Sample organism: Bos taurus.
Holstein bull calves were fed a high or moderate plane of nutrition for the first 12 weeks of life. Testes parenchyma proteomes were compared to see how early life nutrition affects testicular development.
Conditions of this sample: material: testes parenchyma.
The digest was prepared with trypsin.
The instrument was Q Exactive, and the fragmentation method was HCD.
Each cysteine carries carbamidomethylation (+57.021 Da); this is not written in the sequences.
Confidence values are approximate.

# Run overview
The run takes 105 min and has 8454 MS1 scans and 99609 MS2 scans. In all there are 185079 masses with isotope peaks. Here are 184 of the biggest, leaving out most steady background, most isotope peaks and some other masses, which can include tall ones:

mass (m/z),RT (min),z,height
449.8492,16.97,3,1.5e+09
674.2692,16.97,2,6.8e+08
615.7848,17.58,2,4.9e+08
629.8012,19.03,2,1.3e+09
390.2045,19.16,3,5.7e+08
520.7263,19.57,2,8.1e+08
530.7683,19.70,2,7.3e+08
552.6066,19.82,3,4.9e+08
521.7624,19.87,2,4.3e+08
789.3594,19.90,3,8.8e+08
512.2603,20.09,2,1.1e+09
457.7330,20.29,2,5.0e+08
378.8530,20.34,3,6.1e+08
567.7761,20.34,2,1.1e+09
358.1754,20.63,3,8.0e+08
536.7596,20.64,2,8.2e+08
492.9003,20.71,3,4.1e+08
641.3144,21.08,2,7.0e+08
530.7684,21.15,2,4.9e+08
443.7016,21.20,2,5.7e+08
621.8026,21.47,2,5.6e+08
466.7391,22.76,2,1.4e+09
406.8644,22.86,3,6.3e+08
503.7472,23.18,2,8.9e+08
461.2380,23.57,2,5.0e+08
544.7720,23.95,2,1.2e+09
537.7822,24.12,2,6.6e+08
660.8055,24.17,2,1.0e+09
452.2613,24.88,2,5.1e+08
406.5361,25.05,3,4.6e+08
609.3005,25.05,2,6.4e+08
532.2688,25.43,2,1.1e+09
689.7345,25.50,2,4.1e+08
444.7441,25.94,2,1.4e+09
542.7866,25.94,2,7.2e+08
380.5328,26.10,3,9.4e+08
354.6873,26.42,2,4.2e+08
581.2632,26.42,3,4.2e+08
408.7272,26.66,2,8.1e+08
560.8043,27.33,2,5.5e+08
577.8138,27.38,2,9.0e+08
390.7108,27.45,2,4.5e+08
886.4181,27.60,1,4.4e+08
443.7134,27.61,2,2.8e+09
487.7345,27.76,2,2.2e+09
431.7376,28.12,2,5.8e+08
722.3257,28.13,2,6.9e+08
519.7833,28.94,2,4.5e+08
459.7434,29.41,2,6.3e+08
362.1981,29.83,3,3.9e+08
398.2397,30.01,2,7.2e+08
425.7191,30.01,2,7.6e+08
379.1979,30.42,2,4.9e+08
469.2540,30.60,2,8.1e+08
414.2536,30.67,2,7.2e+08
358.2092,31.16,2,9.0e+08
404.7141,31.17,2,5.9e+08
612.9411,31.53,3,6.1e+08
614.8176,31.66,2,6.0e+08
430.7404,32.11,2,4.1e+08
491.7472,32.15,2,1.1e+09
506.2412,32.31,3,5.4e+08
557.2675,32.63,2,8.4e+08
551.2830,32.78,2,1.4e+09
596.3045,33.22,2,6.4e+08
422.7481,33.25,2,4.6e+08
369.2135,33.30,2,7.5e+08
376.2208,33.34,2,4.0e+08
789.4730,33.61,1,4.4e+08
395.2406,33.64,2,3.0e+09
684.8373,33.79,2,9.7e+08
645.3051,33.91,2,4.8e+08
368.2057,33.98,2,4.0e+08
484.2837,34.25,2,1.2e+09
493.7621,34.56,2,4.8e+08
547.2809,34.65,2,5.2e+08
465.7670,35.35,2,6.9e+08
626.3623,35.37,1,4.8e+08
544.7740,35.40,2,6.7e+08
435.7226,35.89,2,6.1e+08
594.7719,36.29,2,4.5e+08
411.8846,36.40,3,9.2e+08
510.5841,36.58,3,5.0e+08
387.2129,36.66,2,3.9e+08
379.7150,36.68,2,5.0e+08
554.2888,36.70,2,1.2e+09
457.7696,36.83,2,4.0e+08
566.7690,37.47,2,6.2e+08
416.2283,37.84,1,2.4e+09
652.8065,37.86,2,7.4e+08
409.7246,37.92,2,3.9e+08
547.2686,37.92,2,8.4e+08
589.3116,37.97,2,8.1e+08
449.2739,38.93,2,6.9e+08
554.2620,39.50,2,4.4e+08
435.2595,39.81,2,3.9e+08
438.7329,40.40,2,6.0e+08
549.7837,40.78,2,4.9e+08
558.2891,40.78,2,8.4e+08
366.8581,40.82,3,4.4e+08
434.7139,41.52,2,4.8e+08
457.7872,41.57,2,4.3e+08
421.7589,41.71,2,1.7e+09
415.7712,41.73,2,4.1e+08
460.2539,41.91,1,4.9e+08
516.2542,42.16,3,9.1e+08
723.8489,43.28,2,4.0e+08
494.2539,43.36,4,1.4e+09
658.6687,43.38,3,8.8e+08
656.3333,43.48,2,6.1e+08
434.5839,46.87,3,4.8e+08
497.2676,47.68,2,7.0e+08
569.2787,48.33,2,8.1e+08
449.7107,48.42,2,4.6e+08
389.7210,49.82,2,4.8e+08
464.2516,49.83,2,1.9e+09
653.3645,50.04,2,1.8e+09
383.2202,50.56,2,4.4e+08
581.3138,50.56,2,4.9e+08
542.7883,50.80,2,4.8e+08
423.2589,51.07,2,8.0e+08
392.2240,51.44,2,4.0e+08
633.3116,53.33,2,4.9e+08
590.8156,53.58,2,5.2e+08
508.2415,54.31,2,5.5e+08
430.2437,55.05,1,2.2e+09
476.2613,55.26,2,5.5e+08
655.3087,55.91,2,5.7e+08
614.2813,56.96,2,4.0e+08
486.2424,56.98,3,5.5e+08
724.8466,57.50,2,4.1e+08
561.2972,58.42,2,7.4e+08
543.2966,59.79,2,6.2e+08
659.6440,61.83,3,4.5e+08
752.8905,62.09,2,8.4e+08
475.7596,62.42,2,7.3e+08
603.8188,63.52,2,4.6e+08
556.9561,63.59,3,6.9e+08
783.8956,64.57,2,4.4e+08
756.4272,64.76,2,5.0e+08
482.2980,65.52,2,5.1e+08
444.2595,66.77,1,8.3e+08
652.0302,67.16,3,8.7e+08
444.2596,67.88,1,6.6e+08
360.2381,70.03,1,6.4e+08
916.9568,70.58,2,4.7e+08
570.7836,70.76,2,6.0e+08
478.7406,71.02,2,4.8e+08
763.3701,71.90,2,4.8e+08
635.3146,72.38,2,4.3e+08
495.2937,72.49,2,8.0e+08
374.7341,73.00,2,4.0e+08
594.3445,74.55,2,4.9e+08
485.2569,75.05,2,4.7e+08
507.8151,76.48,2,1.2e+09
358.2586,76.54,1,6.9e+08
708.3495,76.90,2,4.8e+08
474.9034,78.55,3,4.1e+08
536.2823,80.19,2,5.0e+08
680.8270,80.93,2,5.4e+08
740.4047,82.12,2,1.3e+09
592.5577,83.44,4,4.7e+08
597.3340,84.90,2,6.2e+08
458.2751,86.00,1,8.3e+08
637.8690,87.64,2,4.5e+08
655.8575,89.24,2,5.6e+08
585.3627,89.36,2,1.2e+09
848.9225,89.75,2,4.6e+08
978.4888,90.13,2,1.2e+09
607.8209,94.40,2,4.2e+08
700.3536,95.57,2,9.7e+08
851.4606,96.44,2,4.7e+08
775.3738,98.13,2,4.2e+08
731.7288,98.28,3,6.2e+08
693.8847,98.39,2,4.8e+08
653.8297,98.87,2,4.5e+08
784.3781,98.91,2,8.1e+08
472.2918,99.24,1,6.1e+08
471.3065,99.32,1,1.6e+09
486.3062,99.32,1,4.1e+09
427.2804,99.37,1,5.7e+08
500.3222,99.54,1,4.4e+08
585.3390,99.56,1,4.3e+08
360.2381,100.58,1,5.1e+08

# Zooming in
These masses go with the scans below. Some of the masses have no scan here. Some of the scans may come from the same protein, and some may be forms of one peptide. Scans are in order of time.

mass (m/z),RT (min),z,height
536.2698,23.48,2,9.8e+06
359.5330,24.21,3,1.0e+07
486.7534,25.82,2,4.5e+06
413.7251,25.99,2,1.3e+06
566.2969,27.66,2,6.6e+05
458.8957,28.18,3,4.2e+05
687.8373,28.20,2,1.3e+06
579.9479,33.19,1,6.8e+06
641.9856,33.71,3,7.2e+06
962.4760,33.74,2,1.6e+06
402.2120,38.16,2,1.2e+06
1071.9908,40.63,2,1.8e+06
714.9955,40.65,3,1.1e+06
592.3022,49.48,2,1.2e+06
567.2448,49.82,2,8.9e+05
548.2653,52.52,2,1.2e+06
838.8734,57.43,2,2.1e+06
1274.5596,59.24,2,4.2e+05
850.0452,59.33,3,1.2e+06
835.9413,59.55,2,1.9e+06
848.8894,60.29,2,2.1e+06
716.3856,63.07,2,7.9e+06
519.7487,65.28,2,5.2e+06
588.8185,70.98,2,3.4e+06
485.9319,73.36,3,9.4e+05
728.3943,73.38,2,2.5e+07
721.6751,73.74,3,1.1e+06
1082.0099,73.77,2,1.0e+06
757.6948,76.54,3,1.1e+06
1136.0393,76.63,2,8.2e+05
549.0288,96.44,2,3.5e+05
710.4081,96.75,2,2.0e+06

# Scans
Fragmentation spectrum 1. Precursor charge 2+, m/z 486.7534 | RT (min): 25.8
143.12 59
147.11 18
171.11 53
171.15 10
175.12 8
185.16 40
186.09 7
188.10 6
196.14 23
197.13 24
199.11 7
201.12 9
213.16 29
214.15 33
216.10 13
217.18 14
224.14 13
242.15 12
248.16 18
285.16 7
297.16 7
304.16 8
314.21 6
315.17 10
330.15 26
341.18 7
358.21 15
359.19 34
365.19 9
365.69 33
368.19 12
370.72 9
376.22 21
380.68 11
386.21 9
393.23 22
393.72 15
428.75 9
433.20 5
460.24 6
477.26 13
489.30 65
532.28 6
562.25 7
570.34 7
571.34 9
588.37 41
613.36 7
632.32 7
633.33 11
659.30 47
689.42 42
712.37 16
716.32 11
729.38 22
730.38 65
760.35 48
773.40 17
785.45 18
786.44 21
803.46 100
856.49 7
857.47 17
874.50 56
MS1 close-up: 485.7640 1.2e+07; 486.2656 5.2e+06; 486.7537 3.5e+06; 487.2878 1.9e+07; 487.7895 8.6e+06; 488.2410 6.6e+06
Assigned peaks: {"760.35": "y6", "659.30": "y5", "185.16": "a2", "213.16": "b2", "330.15": "y5^2+", "380.68": "y6^2+", "304.16": "y2", "175.12": "y1", "562.25": "y4", "314.21": "b3", "433.20": "y3"}
Proposed peptide: LVTPEEER
Estimated probability: 99%
Other possibilities: nothing close
Source protein: TP53-binding protein 1 (TP53BP1, E1BDS6)
Probably co-isolated: VANTVIQTK, 2+, precursor 487.29. Ions: y1 147.11, b2 171.11, y2 248.16, b3 285.16, y3 376.22, b4 386.21, y4 489.30, y5 588.37, y6 689.42, y7 803.46, y8 874.50

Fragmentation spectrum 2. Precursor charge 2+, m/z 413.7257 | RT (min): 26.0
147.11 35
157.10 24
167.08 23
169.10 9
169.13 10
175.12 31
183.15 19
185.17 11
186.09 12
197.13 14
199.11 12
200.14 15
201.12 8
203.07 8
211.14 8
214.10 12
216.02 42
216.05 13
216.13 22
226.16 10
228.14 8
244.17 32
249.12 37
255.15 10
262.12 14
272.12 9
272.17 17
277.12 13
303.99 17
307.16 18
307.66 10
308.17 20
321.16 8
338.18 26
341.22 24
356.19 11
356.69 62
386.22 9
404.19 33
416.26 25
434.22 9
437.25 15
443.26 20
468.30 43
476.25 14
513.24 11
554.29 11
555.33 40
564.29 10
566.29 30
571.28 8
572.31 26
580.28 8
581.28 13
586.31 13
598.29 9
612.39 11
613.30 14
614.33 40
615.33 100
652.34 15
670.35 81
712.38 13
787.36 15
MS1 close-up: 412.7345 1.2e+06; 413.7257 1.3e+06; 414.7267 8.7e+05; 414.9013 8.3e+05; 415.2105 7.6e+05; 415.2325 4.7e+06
Assigned peaks: {"670.35": "y6", "468.30": "y4", "555.33": "y5", "175.12": "y1", "157.10": "b2", "272.17": "y2", "652.34": "b7", "255.15": "y2-NH3", "272.12": "b3"}
Proposed peptide: GVDSPVPR
Estimated probability: 99%
Other possibilities: nothing close
Source protein: Zinc finger protein 512B (ZNF512B, E1BP84)

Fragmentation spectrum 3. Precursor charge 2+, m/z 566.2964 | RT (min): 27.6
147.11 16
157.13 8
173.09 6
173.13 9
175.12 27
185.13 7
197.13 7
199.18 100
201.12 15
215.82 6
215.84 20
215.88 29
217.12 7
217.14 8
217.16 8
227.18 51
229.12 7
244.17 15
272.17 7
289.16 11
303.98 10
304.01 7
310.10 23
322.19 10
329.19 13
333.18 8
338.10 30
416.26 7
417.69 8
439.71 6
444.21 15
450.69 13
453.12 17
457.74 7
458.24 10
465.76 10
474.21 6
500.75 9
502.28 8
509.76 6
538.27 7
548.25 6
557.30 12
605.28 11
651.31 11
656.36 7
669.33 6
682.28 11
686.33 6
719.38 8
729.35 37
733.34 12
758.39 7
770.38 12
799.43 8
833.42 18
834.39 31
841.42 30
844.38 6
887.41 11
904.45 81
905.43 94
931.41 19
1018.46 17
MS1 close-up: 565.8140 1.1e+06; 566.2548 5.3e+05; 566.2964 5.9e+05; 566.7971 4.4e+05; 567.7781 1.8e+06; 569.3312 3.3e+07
Assigned peaks: {"199.18": "a2", "905.43": "y8", "227.18": "b2", "834.39": "y7", "841.42": "y8-CH4SO", "175.12": "y1", "444.21": "y8-H2O^2+", "329.19": "y3", "770.38": "y7-CH4SO", "733.34": "y6", "557.30": "prec-H2O^2+", "605.28": "y5", "887.41": "y8-H2O", "458.24": "y4", "500.75": "y9-H2O^2+", "417.69": "y7^2+", "272.17": "y2", "509.76": "y9^2+", "669.33": "y6-CH4SO"}
Proposed peptide: LLATQM[+15.9949]EGPR
Estimated probability: 99%
Other possibilities: nothing close
Source protein: Pro-interleukin-16 (IL16, Q0V8R5)

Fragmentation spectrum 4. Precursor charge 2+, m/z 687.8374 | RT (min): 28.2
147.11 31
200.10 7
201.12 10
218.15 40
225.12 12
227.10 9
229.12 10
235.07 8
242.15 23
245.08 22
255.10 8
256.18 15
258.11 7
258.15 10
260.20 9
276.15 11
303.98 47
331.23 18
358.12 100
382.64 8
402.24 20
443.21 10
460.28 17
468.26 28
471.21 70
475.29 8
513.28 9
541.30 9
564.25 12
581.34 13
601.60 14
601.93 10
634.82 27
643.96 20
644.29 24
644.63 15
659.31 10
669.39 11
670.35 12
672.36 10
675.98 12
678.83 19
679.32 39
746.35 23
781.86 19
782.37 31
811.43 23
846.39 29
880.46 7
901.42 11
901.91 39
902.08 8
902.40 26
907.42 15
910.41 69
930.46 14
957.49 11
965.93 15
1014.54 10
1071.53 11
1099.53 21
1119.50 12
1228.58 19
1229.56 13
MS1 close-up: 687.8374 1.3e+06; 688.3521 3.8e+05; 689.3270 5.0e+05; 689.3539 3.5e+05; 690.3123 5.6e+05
Assigned peaks: {"679.32": "prec-NH3^2+", "147.11": "y1", "468.26": "b4", "811.43": "b7", "1099.53": "b9", "678.83": "prec-H2O^2+", "907.42": "y7", "256.18": "b2", "581.34": "b5", "564.25": "y4", "1119.50": "y9", "276.15": "y2", "1071.53": "a9", "258.15": "y2-H2O"}
Proposed peptide: RVPDITECQEK
Estimated probability: 99%
Other possibilities: nothing close
Source protein: NADH dehydrogenase [ubiquinone] 1 beta subcomplex subunit 10 (NDUFB10, Q02373)

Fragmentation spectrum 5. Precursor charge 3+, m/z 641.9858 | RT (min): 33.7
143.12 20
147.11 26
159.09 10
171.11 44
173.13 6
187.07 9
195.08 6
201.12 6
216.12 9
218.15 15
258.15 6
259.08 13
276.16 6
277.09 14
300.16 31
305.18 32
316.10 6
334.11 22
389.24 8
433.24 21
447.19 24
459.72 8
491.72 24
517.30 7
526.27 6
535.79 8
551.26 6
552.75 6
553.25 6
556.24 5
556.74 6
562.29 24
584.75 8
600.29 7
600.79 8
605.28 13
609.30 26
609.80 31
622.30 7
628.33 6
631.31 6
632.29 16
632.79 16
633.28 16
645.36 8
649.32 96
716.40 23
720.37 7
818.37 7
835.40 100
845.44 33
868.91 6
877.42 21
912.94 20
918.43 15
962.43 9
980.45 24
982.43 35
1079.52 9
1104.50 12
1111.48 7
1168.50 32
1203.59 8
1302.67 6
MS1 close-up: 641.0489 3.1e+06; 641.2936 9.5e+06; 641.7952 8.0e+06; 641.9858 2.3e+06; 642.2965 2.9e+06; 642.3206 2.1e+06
Assigned peaks: {"171.11": "b2", "845.44": "y7", "147.11": "y1", "980.45": "b10", "716.40": "y6", "877.42": "y16^2+", "143.12": "a2", "912.94": "y17^2+", "605.28": "b6-NH3", "962.43": "b10-H2O", "1079.52": "b11", "1203.59": "y11", "389.24": "y3", "645.36": "y5", "720.37": "y13^2+", "818.37": "b8-H2O", "517.30": "y4", "622.30": "b6", "1302.67": "y12", "276.16": "y2", "258.15": "y2-H2O", "628.33": "y5-NH3", "868.91": "y16-NH3^2+"}
Proposed peptide: VANAEHVDSGVEAQQLEK
Estimated probability: 99%
Other possibilities: nothing close
Source protein: TP53-binding protein 1 (TP53BP1, E1BDS6)
Probably co-isolated: LGEM[+15.9949]WSEQSAK, 2+, precursor 641.29. Ions: y2 218.15, b3 300.16, y3 305.18, y4 433.24, b4 447.19, y5 562.29, y6 649.32, y7 835.40, y8 982.43, y9 1111.48, y10 1168.50

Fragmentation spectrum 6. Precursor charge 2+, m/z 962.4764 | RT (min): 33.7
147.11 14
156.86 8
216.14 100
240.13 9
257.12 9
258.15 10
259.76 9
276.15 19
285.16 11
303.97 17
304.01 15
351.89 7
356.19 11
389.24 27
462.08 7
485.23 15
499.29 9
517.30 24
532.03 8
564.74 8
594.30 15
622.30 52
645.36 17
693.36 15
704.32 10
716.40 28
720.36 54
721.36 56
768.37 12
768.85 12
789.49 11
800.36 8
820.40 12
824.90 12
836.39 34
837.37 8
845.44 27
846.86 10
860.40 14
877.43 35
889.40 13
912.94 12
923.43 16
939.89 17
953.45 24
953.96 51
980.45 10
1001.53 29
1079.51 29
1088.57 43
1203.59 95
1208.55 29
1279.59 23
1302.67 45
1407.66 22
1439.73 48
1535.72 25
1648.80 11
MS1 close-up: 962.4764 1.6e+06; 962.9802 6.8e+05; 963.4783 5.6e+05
The same neutral mass as scan 5, in a different charge state and at about the same time. Recurring here: scan 5's y5, y6, y7, y11, y12, y13^2+, y16^2+ and y17^2+.
Assigned peaks: {"1203.59": "y11", "721.36": "b7", "720.36": "y13^2+", "622.30": "b6", "953.96": "prec-NH3^2+", "1439.73": "y13", "1302.67": "y12", "1088.57": "y10", "877.43": "y16^2+", "836.39": "b8", "1079.51": "b11", "1001.53": "y9", "1208.55": "b12", "716.40": "y6", "845.44": "y7", "389.24": "y3", "1535.72": "b15", "517.30": "y4", "1279.59": "b13", "1407.66": "b14", "276.15": "y2", "645.36": "y5", "923.43": "b9", "594.30": "a6", "485.23": "b5", "147.11": "y1", "912.94": "y17^2+", "824.90": "b16^2+", "768.37": "b15^2+", "820.40": "y15^2+", "356.19": "b4", "285.16": "b3", "1648.80": "b16", "704.32": "b14^2+", "980.45": "b10", "258.15": "y2-H2O", "257.12": "internal QQ", "499.29": "y4-H2O"}
Proposed peptide: VANAEHVDSGVEAQQLEK
Estimated probability: 99%
Other possibilities: nothing close
Source protein: TP53-binding protein 1 (TP53BP1, E1BDS6)

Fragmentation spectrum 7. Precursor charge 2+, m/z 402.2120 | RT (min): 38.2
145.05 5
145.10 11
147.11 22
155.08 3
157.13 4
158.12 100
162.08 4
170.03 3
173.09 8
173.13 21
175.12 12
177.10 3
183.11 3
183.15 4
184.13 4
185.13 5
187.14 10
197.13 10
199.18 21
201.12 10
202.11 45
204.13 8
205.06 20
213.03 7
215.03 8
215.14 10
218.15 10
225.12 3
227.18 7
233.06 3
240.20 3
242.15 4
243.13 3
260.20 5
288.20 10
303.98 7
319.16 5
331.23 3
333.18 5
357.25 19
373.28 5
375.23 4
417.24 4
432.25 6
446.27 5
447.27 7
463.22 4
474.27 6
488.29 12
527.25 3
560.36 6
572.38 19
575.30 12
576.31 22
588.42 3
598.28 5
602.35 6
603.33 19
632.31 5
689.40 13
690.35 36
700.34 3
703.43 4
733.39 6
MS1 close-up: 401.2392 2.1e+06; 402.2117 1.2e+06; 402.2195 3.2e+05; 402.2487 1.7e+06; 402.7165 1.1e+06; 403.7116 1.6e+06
Assigned peaks: {"147.11": "y1", "575.30": "y5", "201.12": "a2", "204.13": "y2", "333.18": "y3"}
Proposed peptide: DLLEEGK
Estimated probability: 75%
Other possibilities: something else (confidence 25%)
Source protein: Interferon-induced GTP-binding protein Mx1 (MX1, P79135), if the peptide is right

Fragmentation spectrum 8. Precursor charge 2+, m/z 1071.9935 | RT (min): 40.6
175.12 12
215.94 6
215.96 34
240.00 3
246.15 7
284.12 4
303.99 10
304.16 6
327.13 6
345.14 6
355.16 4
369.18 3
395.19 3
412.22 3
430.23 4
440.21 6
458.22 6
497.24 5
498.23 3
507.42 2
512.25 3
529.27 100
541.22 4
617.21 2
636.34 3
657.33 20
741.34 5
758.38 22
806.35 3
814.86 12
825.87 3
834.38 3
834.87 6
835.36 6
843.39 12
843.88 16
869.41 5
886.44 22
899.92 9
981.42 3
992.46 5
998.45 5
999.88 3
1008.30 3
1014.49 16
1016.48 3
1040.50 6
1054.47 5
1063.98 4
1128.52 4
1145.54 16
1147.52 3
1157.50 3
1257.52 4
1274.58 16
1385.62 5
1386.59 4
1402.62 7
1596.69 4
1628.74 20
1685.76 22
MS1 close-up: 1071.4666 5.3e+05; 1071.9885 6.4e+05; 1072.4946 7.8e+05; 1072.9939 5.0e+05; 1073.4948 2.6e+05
Assigned peaks: {"529.27": "y4", "758.38": "y6", "1685.76": "y14", "886.44": "y7", "657.33": "y5", "1628.74": "y13", "1145.54": "y9", "843.88": "y14^2+ M+1", "1014.49": "y8", "1274.58": "y10", "814.86": "y13^2+", "843.39": "y14^2+", "175.12": "y1", "899.92": "y15^2+", "1402.62": "y11", "440.21": "b5-H2O", "834.87": "y14-NH3^2+", "345.14": "b4", "327.13": "b4-H2O", "458.22": "b5", "304.16": "y2", "1385.62": "b13", "869.41": "b9", "741.34": "b8", "497.24": "b6-H2O", "998.45": "b10", "355.16": "internal PEQ", "1128.52": "y9-NH3", "430.23": "a5", "1596.69": "b15-H2O", "284.12": "internal GPE", "806.35": "y13-NH3^2+", "834.38": "y14-H2O^2+", "981.42": "b10-NH3", "512.25": "y4-NH3"}
Proposed peptide: ADGTLGPEQEMQQTQPQER
Estimated probability: 99%
Other possibilities: nothing close
Source protein: TP53-binding protein 1 (TP53BP1, E1BDS6)

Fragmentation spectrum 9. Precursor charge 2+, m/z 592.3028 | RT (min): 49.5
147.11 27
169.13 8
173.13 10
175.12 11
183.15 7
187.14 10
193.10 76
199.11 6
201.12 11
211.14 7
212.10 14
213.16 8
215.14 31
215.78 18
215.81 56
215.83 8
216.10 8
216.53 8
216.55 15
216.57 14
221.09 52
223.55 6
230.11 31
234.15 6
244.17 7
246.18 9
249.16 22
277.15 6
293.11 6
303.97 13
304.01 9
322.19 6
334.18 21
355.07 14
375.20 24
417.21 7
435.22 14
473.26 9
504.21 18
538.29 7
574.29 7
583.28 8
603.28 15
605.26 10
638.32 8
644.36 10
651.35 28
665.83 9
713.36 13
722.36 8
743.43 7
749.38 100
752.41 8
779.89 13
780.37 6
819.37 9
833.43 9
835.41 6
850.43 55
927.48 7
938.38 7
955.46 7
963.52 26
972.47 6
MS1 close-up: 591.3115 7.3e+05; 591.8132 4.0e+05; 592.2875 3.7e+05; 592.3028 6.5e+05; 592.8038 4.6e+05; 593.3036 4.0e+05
Assigned peaks: {"749.38": "y6", "193.10": "a2", "850.43": "y7", "221.09": "b2", "215.14": "internal LT", "147.11": "y1", "963.52": "y8", "375.20": "y6^2+", "334.18": "b3", "504.21": "internal PNYE", "603.28": "internal PNYEV", "212.10": "internal PN", "435.22": "b4", "187.14": "internal LT-CO", "246.18": "y2", "473.26": "y8-H2O^2+", "538.29": "y4", "417.21": "b4-H2O", "199.11": "internal TP", "293.11": "internal YE"}
Proposed peptide: GYLTPNYEVK
Estimated probability: 99%
Other possibilities: nothing close
Source protein: Peptidoglycan recognition protein 1 (PGLYRP1, Q8SPP7)

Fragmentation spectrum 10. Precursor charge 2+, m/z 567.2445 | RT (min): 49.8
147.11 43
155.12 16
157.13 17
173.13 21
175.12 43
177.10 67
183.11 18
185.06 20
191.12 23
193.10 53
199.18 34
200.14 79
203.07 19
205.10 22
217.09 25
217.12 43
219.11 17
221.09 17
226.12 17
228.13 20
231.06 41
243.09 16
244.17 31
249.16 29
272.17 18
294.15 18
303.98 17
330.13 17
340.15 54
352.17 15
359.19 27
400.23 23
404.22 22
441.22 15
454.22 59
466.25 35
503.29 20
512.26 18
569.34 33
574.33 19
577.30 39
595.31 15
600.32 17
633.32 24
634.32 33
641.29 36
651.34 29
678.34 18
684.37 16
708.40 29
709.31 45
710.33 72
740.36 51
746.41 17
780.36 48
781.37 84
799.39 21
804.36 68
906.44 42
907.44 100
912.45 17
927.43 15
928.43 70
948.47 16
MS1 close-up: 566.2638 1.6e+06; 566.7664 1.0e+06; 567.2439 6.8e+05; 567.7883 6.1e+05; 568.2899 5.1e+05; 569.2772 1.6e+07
Assigned peaks: {"804.36": "y6", "740.36": "y6-CH4SO", "147.11": "y1", "231.06": "b2", "577.30": "y5-CH4SO", "641.29": "y5", "203.07": "a2", "294.15": "y2", "512.26": "y4", "330.13": "b3", "441.22": "y3"}
Proposed peptide: DDVYEAFM[+15.9949]K
Estimated probability: 90%
Other possibilities: nothing close
Source protein: WW domain binding protein 11 (WBP11, E1BNM6)

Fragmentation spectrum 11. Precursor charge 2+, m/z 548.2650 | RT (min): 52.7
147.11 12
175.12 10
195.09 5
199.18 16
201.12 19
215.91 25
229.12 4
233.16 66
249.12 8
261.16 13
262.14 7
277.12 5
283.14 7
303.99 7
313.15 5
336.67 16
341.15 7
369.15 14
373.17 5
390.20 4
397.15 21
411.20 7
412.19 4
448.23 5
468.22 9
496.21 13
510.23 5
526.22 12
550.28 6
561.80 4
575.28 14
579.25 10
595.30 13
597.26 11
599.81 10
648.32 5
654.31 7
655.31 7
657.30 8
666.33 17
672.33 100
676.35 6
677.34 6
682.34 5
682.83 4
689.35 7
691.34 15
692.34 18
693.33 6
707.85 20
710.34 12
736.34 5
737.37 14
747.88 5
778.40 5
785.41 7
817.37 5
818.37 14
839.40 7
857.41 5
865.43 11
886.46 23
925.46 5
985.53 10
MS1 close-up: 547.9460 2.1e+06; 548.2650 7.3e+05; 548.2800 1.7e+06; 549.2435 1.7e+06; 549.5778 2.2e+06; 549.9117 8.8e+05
Assigned peaks: {"666.33": "y5", "737.37": "y6", "595.30": "y4", "865.43": "y8", "175.12": "y1", "341.15": "b4-H2O", "448.23": "y3", "412.19": "b5-H2O"}
Proposed peptide: ETGAAAFLCR
Estimated probability: 90%
Other possibilities: nothing close
Source protein: Tripeptidyl-peptidase 2 (TPP2, A5PK39)

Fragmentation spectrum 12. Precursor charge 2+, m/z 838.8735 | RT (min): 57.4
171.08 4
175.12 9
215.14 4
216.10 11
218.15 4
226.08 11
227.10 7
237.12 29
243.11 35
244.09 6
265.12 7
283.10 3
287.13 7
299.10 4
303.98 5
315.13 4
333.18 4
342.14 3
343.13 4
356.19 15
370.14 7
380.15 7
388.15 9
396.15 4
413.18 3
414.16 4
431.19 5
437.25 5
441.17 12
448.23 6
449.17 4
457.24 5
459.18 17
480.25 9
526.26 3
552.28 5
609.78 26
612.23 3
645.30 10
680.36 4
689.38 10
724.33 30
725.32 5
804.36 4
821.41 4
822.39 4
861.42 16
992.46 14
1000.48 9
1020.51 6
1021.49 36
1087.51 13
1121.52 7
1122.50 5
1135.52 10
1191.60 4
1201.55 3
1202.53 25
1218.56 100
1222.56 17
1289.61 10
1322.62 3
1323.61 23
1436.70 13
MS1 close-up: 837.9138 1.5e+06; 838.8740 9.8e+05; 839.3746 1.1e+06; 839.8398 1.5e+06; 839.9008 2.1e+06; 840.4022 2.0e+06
Assigned peaks: {"1218.56": "y10", "609.78": "y10^2+", "459.18": "b6", "861.42": "y7", "992.46": "y8", "441.17": "b6-H2O", "216.10": "internal SGA", "1289.61": "y11", "689.38": "y5", "645.30": "y11^2+", "388.15": "b5", "175.12": "y1", "1121.52": "y9", "370.14": "b5-H2O", "287.13": "internal SGAA", "448.23": "y3", "431.19": "a6", "299.10": "b4-H2O"}
Proposed peptide: GDSGAAPEMGDQLCLR
Estimated probability: 99%
Other possibilities: nothing close
Source protein: TP53-binding protein 1 (TP53BP1, E1BDS6)

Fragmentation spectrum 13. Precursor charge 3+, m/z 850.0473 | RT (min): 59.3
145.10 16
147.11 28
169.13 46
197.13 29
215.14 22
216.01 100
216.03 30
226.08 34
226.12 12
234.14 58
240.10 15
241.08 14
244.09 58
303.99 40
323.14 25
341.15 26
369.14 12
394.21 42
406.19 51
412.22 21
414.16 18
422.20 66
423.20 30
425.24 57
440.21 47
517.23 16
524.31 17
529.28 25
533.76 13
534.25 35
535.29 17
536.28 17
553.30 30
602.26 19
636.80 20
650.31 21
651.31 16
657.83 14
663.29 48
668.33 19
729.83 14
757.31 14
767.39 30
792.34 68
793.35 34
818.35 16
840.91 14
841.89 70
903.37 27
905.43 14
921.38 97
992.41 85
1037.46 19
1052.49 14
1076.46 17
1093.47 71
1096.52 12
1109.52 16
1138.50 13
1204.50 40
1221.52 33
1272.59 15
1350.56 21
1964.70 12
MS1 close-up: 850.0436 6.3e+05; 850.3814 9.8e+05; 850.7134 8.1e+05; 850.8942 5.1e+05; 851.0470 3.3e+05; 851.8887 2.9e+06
Assigned peaks: {"921.38": "y8", "992.41": "y9", "1093.47": "y10", "792.34": "y7", "422.20": "b4-H2O", "234.14": "y2", "244.09": "b2", "425.24": "internal PVLD", "406.19": "y4", "663.29": "y6", "440.21": "b4", "169.13": "internal PV-CO", "1204.50": "y11-NH3", "534.25": "y5", "226.08": "b2-H2O", "1221.52": "y11", "767.39": "b7", "553.30": "b5", "197.13": "internal PV", "147.11": "y1", "903.37": "y8-H2O", "341.15": "b3", "323.14": "b3-H2O", "1350.56": "y12", "412.22": "a4", "650.31": "b6-H2O", "602.26": "y11-H2O^2+", "668.33": "b6", "535.29": "b5-H2O", "536.28": "b5-NH3", "524.31": "internal PVLDV", "1076.46": "y10-NH3", "517.23": "y5-NH3", "651.31": "b6-NH3"}
Proposed peptide: ENPVLDVESNTEQTAEEEQGDSK
Estimated probability: 99%
Other possibilities: nothing close
Source protein: TP53-binding protein 1 (TP53BP1, E1BDS6)

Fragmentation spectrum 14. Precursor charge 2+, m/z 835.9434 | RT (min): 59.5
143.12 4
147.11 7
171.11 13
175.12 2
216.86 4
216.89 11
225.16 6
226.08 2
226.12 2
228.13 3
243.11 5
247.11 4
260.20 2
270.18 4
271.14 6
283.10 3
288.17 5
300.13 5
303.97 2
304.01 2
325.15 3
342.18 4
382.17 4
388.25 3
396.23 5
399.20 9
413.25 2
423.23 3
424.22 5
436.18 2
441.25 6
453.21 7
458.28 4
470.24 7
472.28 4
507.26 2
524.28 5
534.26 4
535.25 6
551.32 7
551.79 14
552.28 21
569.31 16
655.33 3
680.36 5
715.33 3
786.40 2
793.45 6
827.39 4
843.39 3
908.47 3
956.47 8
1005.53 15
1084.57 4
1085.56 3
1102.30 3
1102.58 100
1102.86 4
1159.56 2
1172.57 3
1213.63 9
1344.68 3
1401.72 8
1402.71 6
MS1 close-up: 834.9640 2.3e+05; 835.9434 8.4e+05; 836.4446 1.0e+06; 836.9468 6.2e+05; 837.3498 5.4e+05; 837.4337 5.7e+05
Assigned peaks: {"1102.58": "y9", "552.28": "b6-NH3", "569.31": "b6", "1005.53": "y8", "551.79": "y9^2+", "171.11": "b2", "399.20": "internal VGNQ", "551.32": "y4", "147.11": "y1", "271.14": "internal VGN", "793.45": "y6", "441.25": "b5", "243.11": "internal NQ", "300.13": "internal GNQ", "680.36": "y5", "424.22": "b5-NH3", "270.18": "b3", "1084.57": "y9-H2O", "143.12": "a2", "342.18": "internal AVGN", "388.25": "y3", "423.23": "internal PPDI", "1085.56": "y9-NH3", "1344.68": "y11", "228.13": "internal AVG", "715.33": "internal PPDIEY", "908.47": "y7", "260.20": "y2", "786.40": "y14^2+", "226.12": "internal QP"}
Proposed peptide: VAVGNQPPDIEYQIK
Estimated probability: 99%
Other possibilities: nothing close
Source protein: Interferon-induced GTP-binding protein Mx1 (MX1, P79135)

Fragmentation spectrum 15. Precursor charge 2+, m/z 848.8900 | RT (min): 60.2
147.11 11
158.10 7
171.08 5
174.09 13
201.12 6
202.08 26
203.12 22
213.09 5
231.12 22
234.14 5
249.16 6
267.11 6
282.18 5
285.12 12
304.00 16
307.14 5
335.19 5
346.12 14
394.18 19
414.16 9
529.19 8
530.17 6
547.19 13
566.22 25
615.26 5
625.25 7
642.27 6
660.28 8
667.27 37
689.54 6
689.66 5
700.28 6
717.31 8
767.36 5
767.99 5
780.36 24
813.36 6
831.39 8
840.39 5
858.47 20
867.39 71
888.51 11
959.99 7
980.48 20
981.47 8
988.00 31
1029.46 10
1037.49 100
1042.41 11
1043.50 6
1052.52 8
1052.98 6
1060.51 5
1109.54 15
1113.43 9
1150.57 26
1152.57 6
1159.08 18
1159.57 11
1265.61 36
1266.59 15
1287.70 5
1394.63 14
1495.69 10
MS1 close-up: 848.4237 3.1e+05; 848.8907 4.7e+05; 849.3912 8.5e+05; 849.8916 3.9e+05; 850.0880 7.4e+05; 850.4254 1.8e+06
Assigned peaks: {"1037.49": "y10", "867.39": "y8", "667.27": "y6", "1265.61": "y12", "202.08": "b2", "1150.57": "y11", "566.22": "y5", "780.36": "y7", "980.48": "y9", "394.18": "y3", "346.12": "internal TED", "174.09": "a2", "547.19": "b5", "285.12": "b3-H2O", "147.11": "y1", "1495.69": "y14", "414.16": "b4-H2O", "717.31": "b7", "529.19": "b5-H2O", "660.28": "b6", "201.12": "internal LS", "813.36": "b8-NH3", "530.17": "b5-NH3", "700.28": "b7-NH3", "307.14": "y2"}
Proposed peptide: NSTEDLGLSLTGDSCK
Estimated probability: 99%
Other possibilities: nothing close
Source protein: TP53-binding protein 1 (TP53BP1, E1BDS6)

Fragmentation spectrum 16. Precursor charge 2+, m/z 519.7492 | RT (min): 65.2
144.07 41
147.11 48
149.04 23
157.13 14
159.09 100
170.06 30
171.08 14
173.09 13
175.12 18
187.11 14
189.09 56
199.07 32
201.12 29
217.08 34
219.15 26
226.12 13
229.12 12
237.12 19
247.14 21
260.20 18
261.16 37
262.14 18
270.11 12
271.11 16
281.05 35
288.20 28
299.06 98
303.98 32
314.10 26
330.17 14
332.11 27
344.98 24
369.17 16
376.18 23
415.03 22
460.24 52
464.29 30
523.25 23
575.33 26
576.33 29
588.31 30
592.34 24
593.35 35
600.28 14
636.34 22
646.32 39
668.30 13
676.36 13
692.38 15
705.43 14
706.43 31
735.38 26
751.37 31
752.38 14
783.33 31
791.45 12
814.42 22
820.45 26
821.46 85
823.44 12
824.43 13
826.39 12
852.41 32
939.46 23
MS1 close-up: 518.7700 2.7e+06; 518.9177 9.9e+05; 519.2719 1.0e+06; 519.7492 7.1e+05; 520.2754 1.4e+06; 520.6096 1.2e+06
Assigned peaks: {"159.09": "imm(W)", "147.11": "y1", "261.16": "y2", "852.41": "y7", "751.37": "y6", "376.18": "y3", "523.25": "y4", "636.34": "y5"}
Proposed peptide: WTDLFDNK
Estimated probability: 99%
Other possibilities: nothing close
Source protein: Tripeptidyl-peptidase 2 (TPP2, A5PK39)
Probably co-isolated: DTDIQGFLK, 2+, precursor 518.77. Ions: b2 217.08, y2 260.20, b3 332.11, y4 464.29, y6 705.43, y7 820.45

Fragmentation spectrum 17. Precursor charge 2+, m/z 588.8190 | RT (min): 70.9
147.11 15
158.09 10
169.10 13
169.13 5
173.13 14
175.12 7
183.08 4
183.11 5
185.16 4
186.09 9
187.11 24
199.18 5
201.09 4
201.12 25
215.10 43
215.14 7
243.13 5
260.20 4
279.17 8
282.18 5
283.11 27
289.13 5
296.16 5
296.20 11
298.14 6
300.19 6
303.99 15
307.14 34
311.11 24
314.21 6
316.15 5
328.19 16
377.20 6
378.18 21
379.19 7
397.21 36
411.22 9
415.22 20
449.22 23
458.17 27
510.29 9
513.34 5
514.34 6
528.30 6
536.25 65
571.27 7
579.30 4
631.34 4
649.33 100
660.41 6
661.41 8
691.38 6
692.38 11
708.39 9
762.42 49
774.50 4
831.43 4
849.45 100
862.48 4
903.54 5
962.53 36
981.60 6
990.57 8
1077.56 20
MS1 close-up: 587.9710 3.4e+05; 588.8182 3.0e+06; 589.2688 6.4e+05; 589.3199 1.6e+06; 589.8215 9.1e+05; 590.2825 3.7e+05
Assigned peaks: {"849.45": "y8", "649.33": "y6", "536.25": "y5", "762.42": "y7", "215.10": "b2", "962.53": "y9", "397.21": "b4-H2O", "307.14": "y2", "201.12": "internal IS", "187.11": "a2", "449.22": "y4", "378.18": "y3", "415.22": "b4", "1077.56": "y10", "328.19": "b3", "147.11": "y1", "173.13": "internal IS-CO", "296.20": "internal ISI-H2O", "510.29": "b5-H2O", "314.21": "internal ISI", "300.19": "a3", "528.30": "b5", "298.14": "internal DIS-H2O", "316.15": "internal DIS", "183.11": "internal IS-H2O", "289.13": "y2-H2O"}
Proposed peptide: VDISILSAACK
Estimated probability: 99%
Other possibilities: nothing close
Source protein: TP53-binding protein 1 (TP53BP1, E1BDS6)

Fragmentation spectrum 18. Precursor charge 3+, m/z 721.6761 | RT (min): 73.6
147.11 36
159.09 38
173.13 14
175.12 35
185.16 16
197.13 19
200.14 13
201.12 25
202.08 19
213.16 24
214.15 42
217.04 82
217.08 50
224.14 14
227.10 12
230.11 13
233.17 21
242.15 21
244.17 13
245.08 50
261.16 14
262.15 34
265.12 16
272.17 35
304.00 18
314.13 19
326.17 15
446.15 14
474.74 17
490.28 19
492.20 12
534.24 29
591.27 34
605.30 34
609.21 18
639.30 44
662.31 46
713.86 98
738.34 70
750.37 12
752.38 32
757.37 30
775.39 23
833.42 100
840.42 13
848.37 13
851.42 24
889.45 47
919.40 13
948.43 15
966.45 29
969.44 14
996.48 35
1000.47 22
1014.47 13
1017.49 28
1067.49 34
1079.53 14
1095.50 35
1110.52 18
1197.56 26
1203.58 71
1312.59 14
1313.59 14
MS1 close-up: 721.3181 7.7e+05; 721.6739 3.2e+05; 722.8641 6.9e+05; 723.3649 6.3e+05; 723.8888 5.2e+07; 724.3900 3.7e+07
Assigned peaks: {"833.42": "y7-H2O", "738.34": "y6", "639.30": "b6", "147.11": "y1", "1095.50": "y9", "591.27": "y5", "752.38": "b7", "966.45": "y8", "1197.56": "b11", "851.42": "y7", "314.13": "b3", "948.43": "y8-H2O", "326.17": "internal PEV", "261.16": "y2", "1313.59": "b12 M+1", "1312.59": "b12", "230.11": "y4-NH3^2+"}
Proposed peptide: SPEPEVLSTQEDLFDQSNK
Estimated probability: 98%
Other possibilities: nothing close
Source protein: TP53-binding protein 1 (TP53BP1, E1BDS6)
Probably co-isolated: DESNYLDDALMR, 2+, precursor 721.32. Ions: y1 175.12, b2 245.08, b4 446.15, y4 490.28, b5 609.21, y8 996.48, y9 1110.52

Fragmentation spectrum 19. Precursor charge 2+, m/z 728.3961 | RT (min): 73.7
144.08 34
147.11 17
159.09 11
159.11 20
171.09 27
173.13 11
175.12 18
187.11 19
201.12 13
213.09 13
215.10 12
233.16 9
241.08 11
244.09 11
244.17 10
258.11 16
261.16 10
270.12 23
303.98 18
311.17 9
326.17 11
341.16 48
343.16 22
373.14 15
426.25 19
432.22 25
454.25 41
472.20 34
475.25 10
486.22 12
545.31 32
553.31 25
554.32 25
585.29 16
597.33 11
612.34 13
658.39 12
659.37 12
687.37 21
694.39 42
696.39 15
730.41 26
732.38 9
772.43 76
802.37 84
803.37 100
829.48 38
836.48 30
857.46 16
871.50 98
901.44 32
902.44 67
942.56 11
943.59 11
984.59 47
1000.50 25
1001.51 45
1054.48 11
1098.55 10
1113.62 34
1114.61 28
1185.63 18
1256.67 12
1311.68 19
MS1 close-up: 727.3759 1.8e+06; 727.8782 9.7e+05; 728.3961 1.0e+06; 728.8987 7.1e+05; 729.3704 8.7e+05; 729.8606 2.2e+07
Assigned peaks: {"871.50": "y7", "772.43": "y6", "984.59": "y8", "1113.62": "y9", "472.20": "b4", "545.31": "y4", "432.22": "y3", "343.16": "b3", "187.11": "a2", "175.12": "y1", "585.29": "b5", "373.14": "internal DQE", "612.34": "y10-H2O^2+", "486.22": "internal DQEI", "215.10": "b2", "658.39": "y5"}
Proposed peptide: VDQEIVNIIQER
Estimated probability: 99%
Other possibilities: nothing close
Source protein: NADH dehydrogenase [ubiquinone] 1 beta subcomplex subunit 10 (NDUFB10, Q02373)

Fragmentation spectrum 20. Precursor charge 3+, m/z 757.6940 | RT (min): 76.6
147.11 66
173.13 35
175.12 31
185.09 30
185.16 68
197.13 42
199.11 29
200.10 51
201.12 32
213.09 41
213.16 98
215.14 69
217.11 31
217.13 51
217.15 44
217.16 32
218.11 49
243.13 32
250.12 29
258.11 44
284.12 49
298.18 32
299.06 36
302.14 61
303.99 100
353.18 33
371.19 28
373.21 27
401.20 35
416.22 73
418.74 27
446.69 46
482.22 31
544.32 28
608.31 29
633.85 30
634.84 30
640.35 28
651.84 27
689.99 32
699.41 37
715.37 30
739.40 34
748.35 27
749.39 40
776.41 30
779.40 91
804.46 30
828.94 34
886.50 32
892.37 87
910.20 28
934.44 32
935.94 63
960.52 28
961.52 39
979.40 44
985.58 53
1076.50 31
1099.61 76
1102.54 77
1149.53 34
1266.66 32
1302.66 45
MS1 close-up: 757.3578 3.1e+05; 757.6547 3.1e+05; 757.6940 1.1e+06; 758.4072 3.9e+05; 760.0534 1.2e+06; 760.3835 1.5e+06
Assigned peaks: {"892.37": "y8", "147.11": "y1", "935.94": "y18^2+", "302.14": "b3", "284.12": "b3-H2O", "446.69": "y8^2+", "979.40": "y9", "213.09": "b2-H2O", "401.20": "b4", "373.21": "a4"}
Proposed peptide: ETAVPGPLGIEDISPSM[+15.9949]SPDDK
Estimated probability: 60%
Other possibilities: something else (confidence 40%)
Source protein: TP53-binding protein 1 (TP53BP1, E1BDS6), if the peptide is right

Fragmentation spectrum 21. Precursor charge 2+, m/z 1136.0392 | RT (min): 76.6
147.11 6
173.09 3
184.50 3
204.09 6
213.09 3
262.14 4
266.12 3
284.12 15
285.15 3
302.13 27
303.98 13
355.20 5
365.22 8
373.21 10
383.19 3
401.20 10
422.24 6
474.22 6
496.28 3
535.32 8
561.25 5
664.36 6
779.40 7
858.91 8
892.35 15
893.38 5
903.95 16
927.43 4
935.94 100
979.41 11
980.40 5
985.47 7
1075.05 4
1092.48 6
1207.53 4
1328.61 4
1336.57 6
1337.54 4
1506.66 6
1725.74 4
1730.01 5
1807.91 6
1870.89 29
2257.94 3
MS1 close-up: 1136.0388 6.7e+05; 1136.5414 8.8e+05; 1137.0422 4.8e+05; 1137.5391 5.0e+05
Assigned peaks: {"935.94": "y18^2+", "1870.89": "y18", "302.13": "b3", "903.95": "y18-CH4SO^2+", "284.12": "b3-H2O", "979.41": "y9", "401.20": "b4", "373.21": "a4", "535.32": "internal PGPLGI", "858.91": "y16^2+", "365.22": "internal PGPL", "985.47": "y19^2+", "1336.57": "y12", "147.11": "y1", "1092.48": "y10", "1506.66": "y14", "474.22": "y4", "422.24": "internal PGPLG", "561.25": "y5", "1207.53": "y11", "262.14": "y2", "927.43": "y18-NH3^2+", "213.09": "b2-H2O", "173.09": "internal TA", "383.19": "b4-H2O"}
Proposed peptide: ETAVPGPLGIEDISPSM[+15.9949]SPDDK
Estimated probability: 99%
Other possibilities: nothing close
Source protein: TP53-binding protein 1 (TP53BP1, E1BDS6)

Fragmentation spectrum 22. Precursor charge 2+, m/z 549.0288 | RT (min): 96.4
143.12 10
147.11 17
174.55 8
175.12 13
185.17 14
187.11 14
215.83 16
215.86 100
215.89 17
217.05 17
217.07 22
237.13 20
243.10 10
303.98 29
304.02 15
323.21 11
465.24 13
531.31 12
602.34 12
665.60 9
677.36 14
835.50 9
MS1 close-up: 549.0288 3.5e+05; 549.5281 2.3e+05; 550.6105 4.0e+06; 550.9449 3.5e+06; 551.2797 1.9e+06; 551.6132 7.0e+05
Assigned peaks: nothing assigned
Proposed peptide: unidentified

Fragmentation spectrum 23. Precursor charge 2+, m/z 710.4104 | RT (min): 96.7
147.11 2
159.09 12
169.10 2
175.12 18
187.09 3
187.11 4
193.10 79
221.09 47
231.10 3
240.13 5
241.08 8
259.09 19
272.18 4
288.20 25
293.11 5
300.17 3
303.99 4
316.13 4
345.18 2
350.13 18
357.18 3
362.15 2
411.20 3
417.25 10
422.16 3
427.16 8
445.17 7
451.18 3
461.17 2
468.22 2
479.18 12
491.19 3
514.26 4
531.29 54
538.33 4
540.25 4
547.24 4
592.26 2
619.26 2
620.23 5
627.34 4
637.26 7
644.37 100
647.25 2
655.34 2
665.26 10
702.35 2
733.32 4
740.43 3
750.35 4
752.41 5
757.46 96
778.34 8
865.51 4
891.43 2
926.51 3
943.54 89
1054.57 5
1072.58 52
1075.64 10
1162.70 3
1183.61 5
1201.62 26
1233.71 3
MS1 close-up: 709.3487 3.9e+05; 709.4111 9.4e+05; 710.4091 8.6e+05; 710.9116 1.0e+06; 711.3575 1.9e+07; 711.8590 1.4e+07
Assigned peaks: {"1075.64": "y9", "752.41": "y6", "240.13": "b3-H2O", "187.11": "b2", "538.33": "y9^2+", "865.51": "y7", "1233.71": "y11", "169.10": "b2-H2O", "147.11": "y1", "345.18": "b4"}
Proposed peptide: VSASPLLYSLIEK
Estimated probability: 90%
Other possibilities: nothing close
Source protein: Transferrin receptor protein 1 (TFRC, A0AAA9U1C1)

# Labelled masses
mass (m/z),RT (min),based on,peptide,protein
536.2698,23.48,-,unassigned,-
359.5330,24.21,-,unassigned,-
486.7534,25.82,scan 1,LVTPEEER,TP53BP1
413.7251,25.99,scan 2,GVDSPVPR,ZNF512B
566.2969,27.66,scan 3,LLATQM[+15.9949]EGPR,IL16
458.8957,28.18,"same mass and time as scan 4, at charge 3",RVPDITECQEK,NDUFB10
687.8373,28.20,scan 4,RVPDITECQEK,NDUFB10
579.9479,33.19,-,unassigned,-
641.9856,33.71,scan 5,VANAEHVDSGVEAQQLEK,TP53BP1
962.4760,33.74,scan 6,VANAEHVDSGVEAQQLEK,TP53BP1
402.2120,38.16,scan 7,DLLEEGK (uncertain),"MX1, if the peptide is right"
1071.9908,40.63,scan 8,ADGTLGPEQEMQQTQPQER,TP53BP1
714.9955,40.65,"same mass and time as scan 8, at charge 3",ADGTLGPEQEMQQTQPQER,TP53BP1
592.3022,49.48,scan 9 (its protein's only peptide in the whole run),GYLTPNYEVK,PGLYRP1 (rests on one peptide)
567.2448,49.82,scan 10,DDVYEAFM[+15.9949]K,WBP11
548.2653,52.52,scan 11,ETGAAAFLCR,TPP2
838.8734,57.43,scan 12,GDSGAAPEMGDQLCLR,TP53BP1
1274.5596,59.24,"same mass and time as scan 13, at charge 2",ENPVLDVESNTEQTAEEEQGDSK,TP53BP1
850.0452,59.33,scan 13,ENPVLDVESNTEQTAEEEQGDSK,TP53BP1
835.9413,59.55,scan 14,VAVGNQPPDIEYQIK,MX1
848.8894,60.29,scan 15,NSTEDLGLSLTGDSCK,TP53BP1
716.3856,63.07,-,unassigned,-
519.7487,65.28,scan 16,WTDLFDNK,TPP2
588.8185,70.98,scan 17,VDISILSAACK,TP53BP1
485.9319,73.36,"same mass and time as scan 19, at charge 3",VDQEIVNIIQER,NDUFB10
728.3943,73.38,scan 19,VDQEIVNIIQER,NDUFB10
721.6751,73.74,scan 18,SPEPEVLSTQEDLFDQSNK,TP53BP1
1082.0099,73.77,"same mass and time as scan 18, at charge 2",SPEPEVLSTQEDLFDQSNK,TP53BP1
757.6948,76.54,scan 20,ETAVPGPLGIEDISPSM[+15.9949]SPDDK (uncertain),"TP53BP1, if the peptide is right"
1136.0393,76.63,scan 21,ETAVPGPLGIEDISPSM[+15.9949]SPDDK,TP53BP1
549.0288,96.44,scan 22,unassigned,-
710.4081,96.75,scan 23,VSASPLLYSLIEK,TFRC

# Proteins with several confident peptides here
- Scans 1, 5, 6, 8, 12, 13, 15, 17, 18 and 21: 9 peptides of TP53-binding protein 1 (TP53BP1, E1BDS6). These scans cover residues 60-82, 289-307, 493-508, 589-599, 834-852, 863-880, 967-982, 1407-1428 and 1664-1671 of its 1966 residues. Scan 20 may belong here too.
- Scans 4 and 19: 2 peptides of NADH dehydrogenase [ubiquinone] 1 beta subcomplex subunit 10 (NDUFB10, Q02373). These scans cover residues 70-80 and 98-109 of its 176 residues.
- Scans 11 and 16: 2 peptides of Tripeptidyl-peptidase 2 (TPP2, A5PK39). These scans cover residues 20-29 and 1173-1180 of its 1249 residues.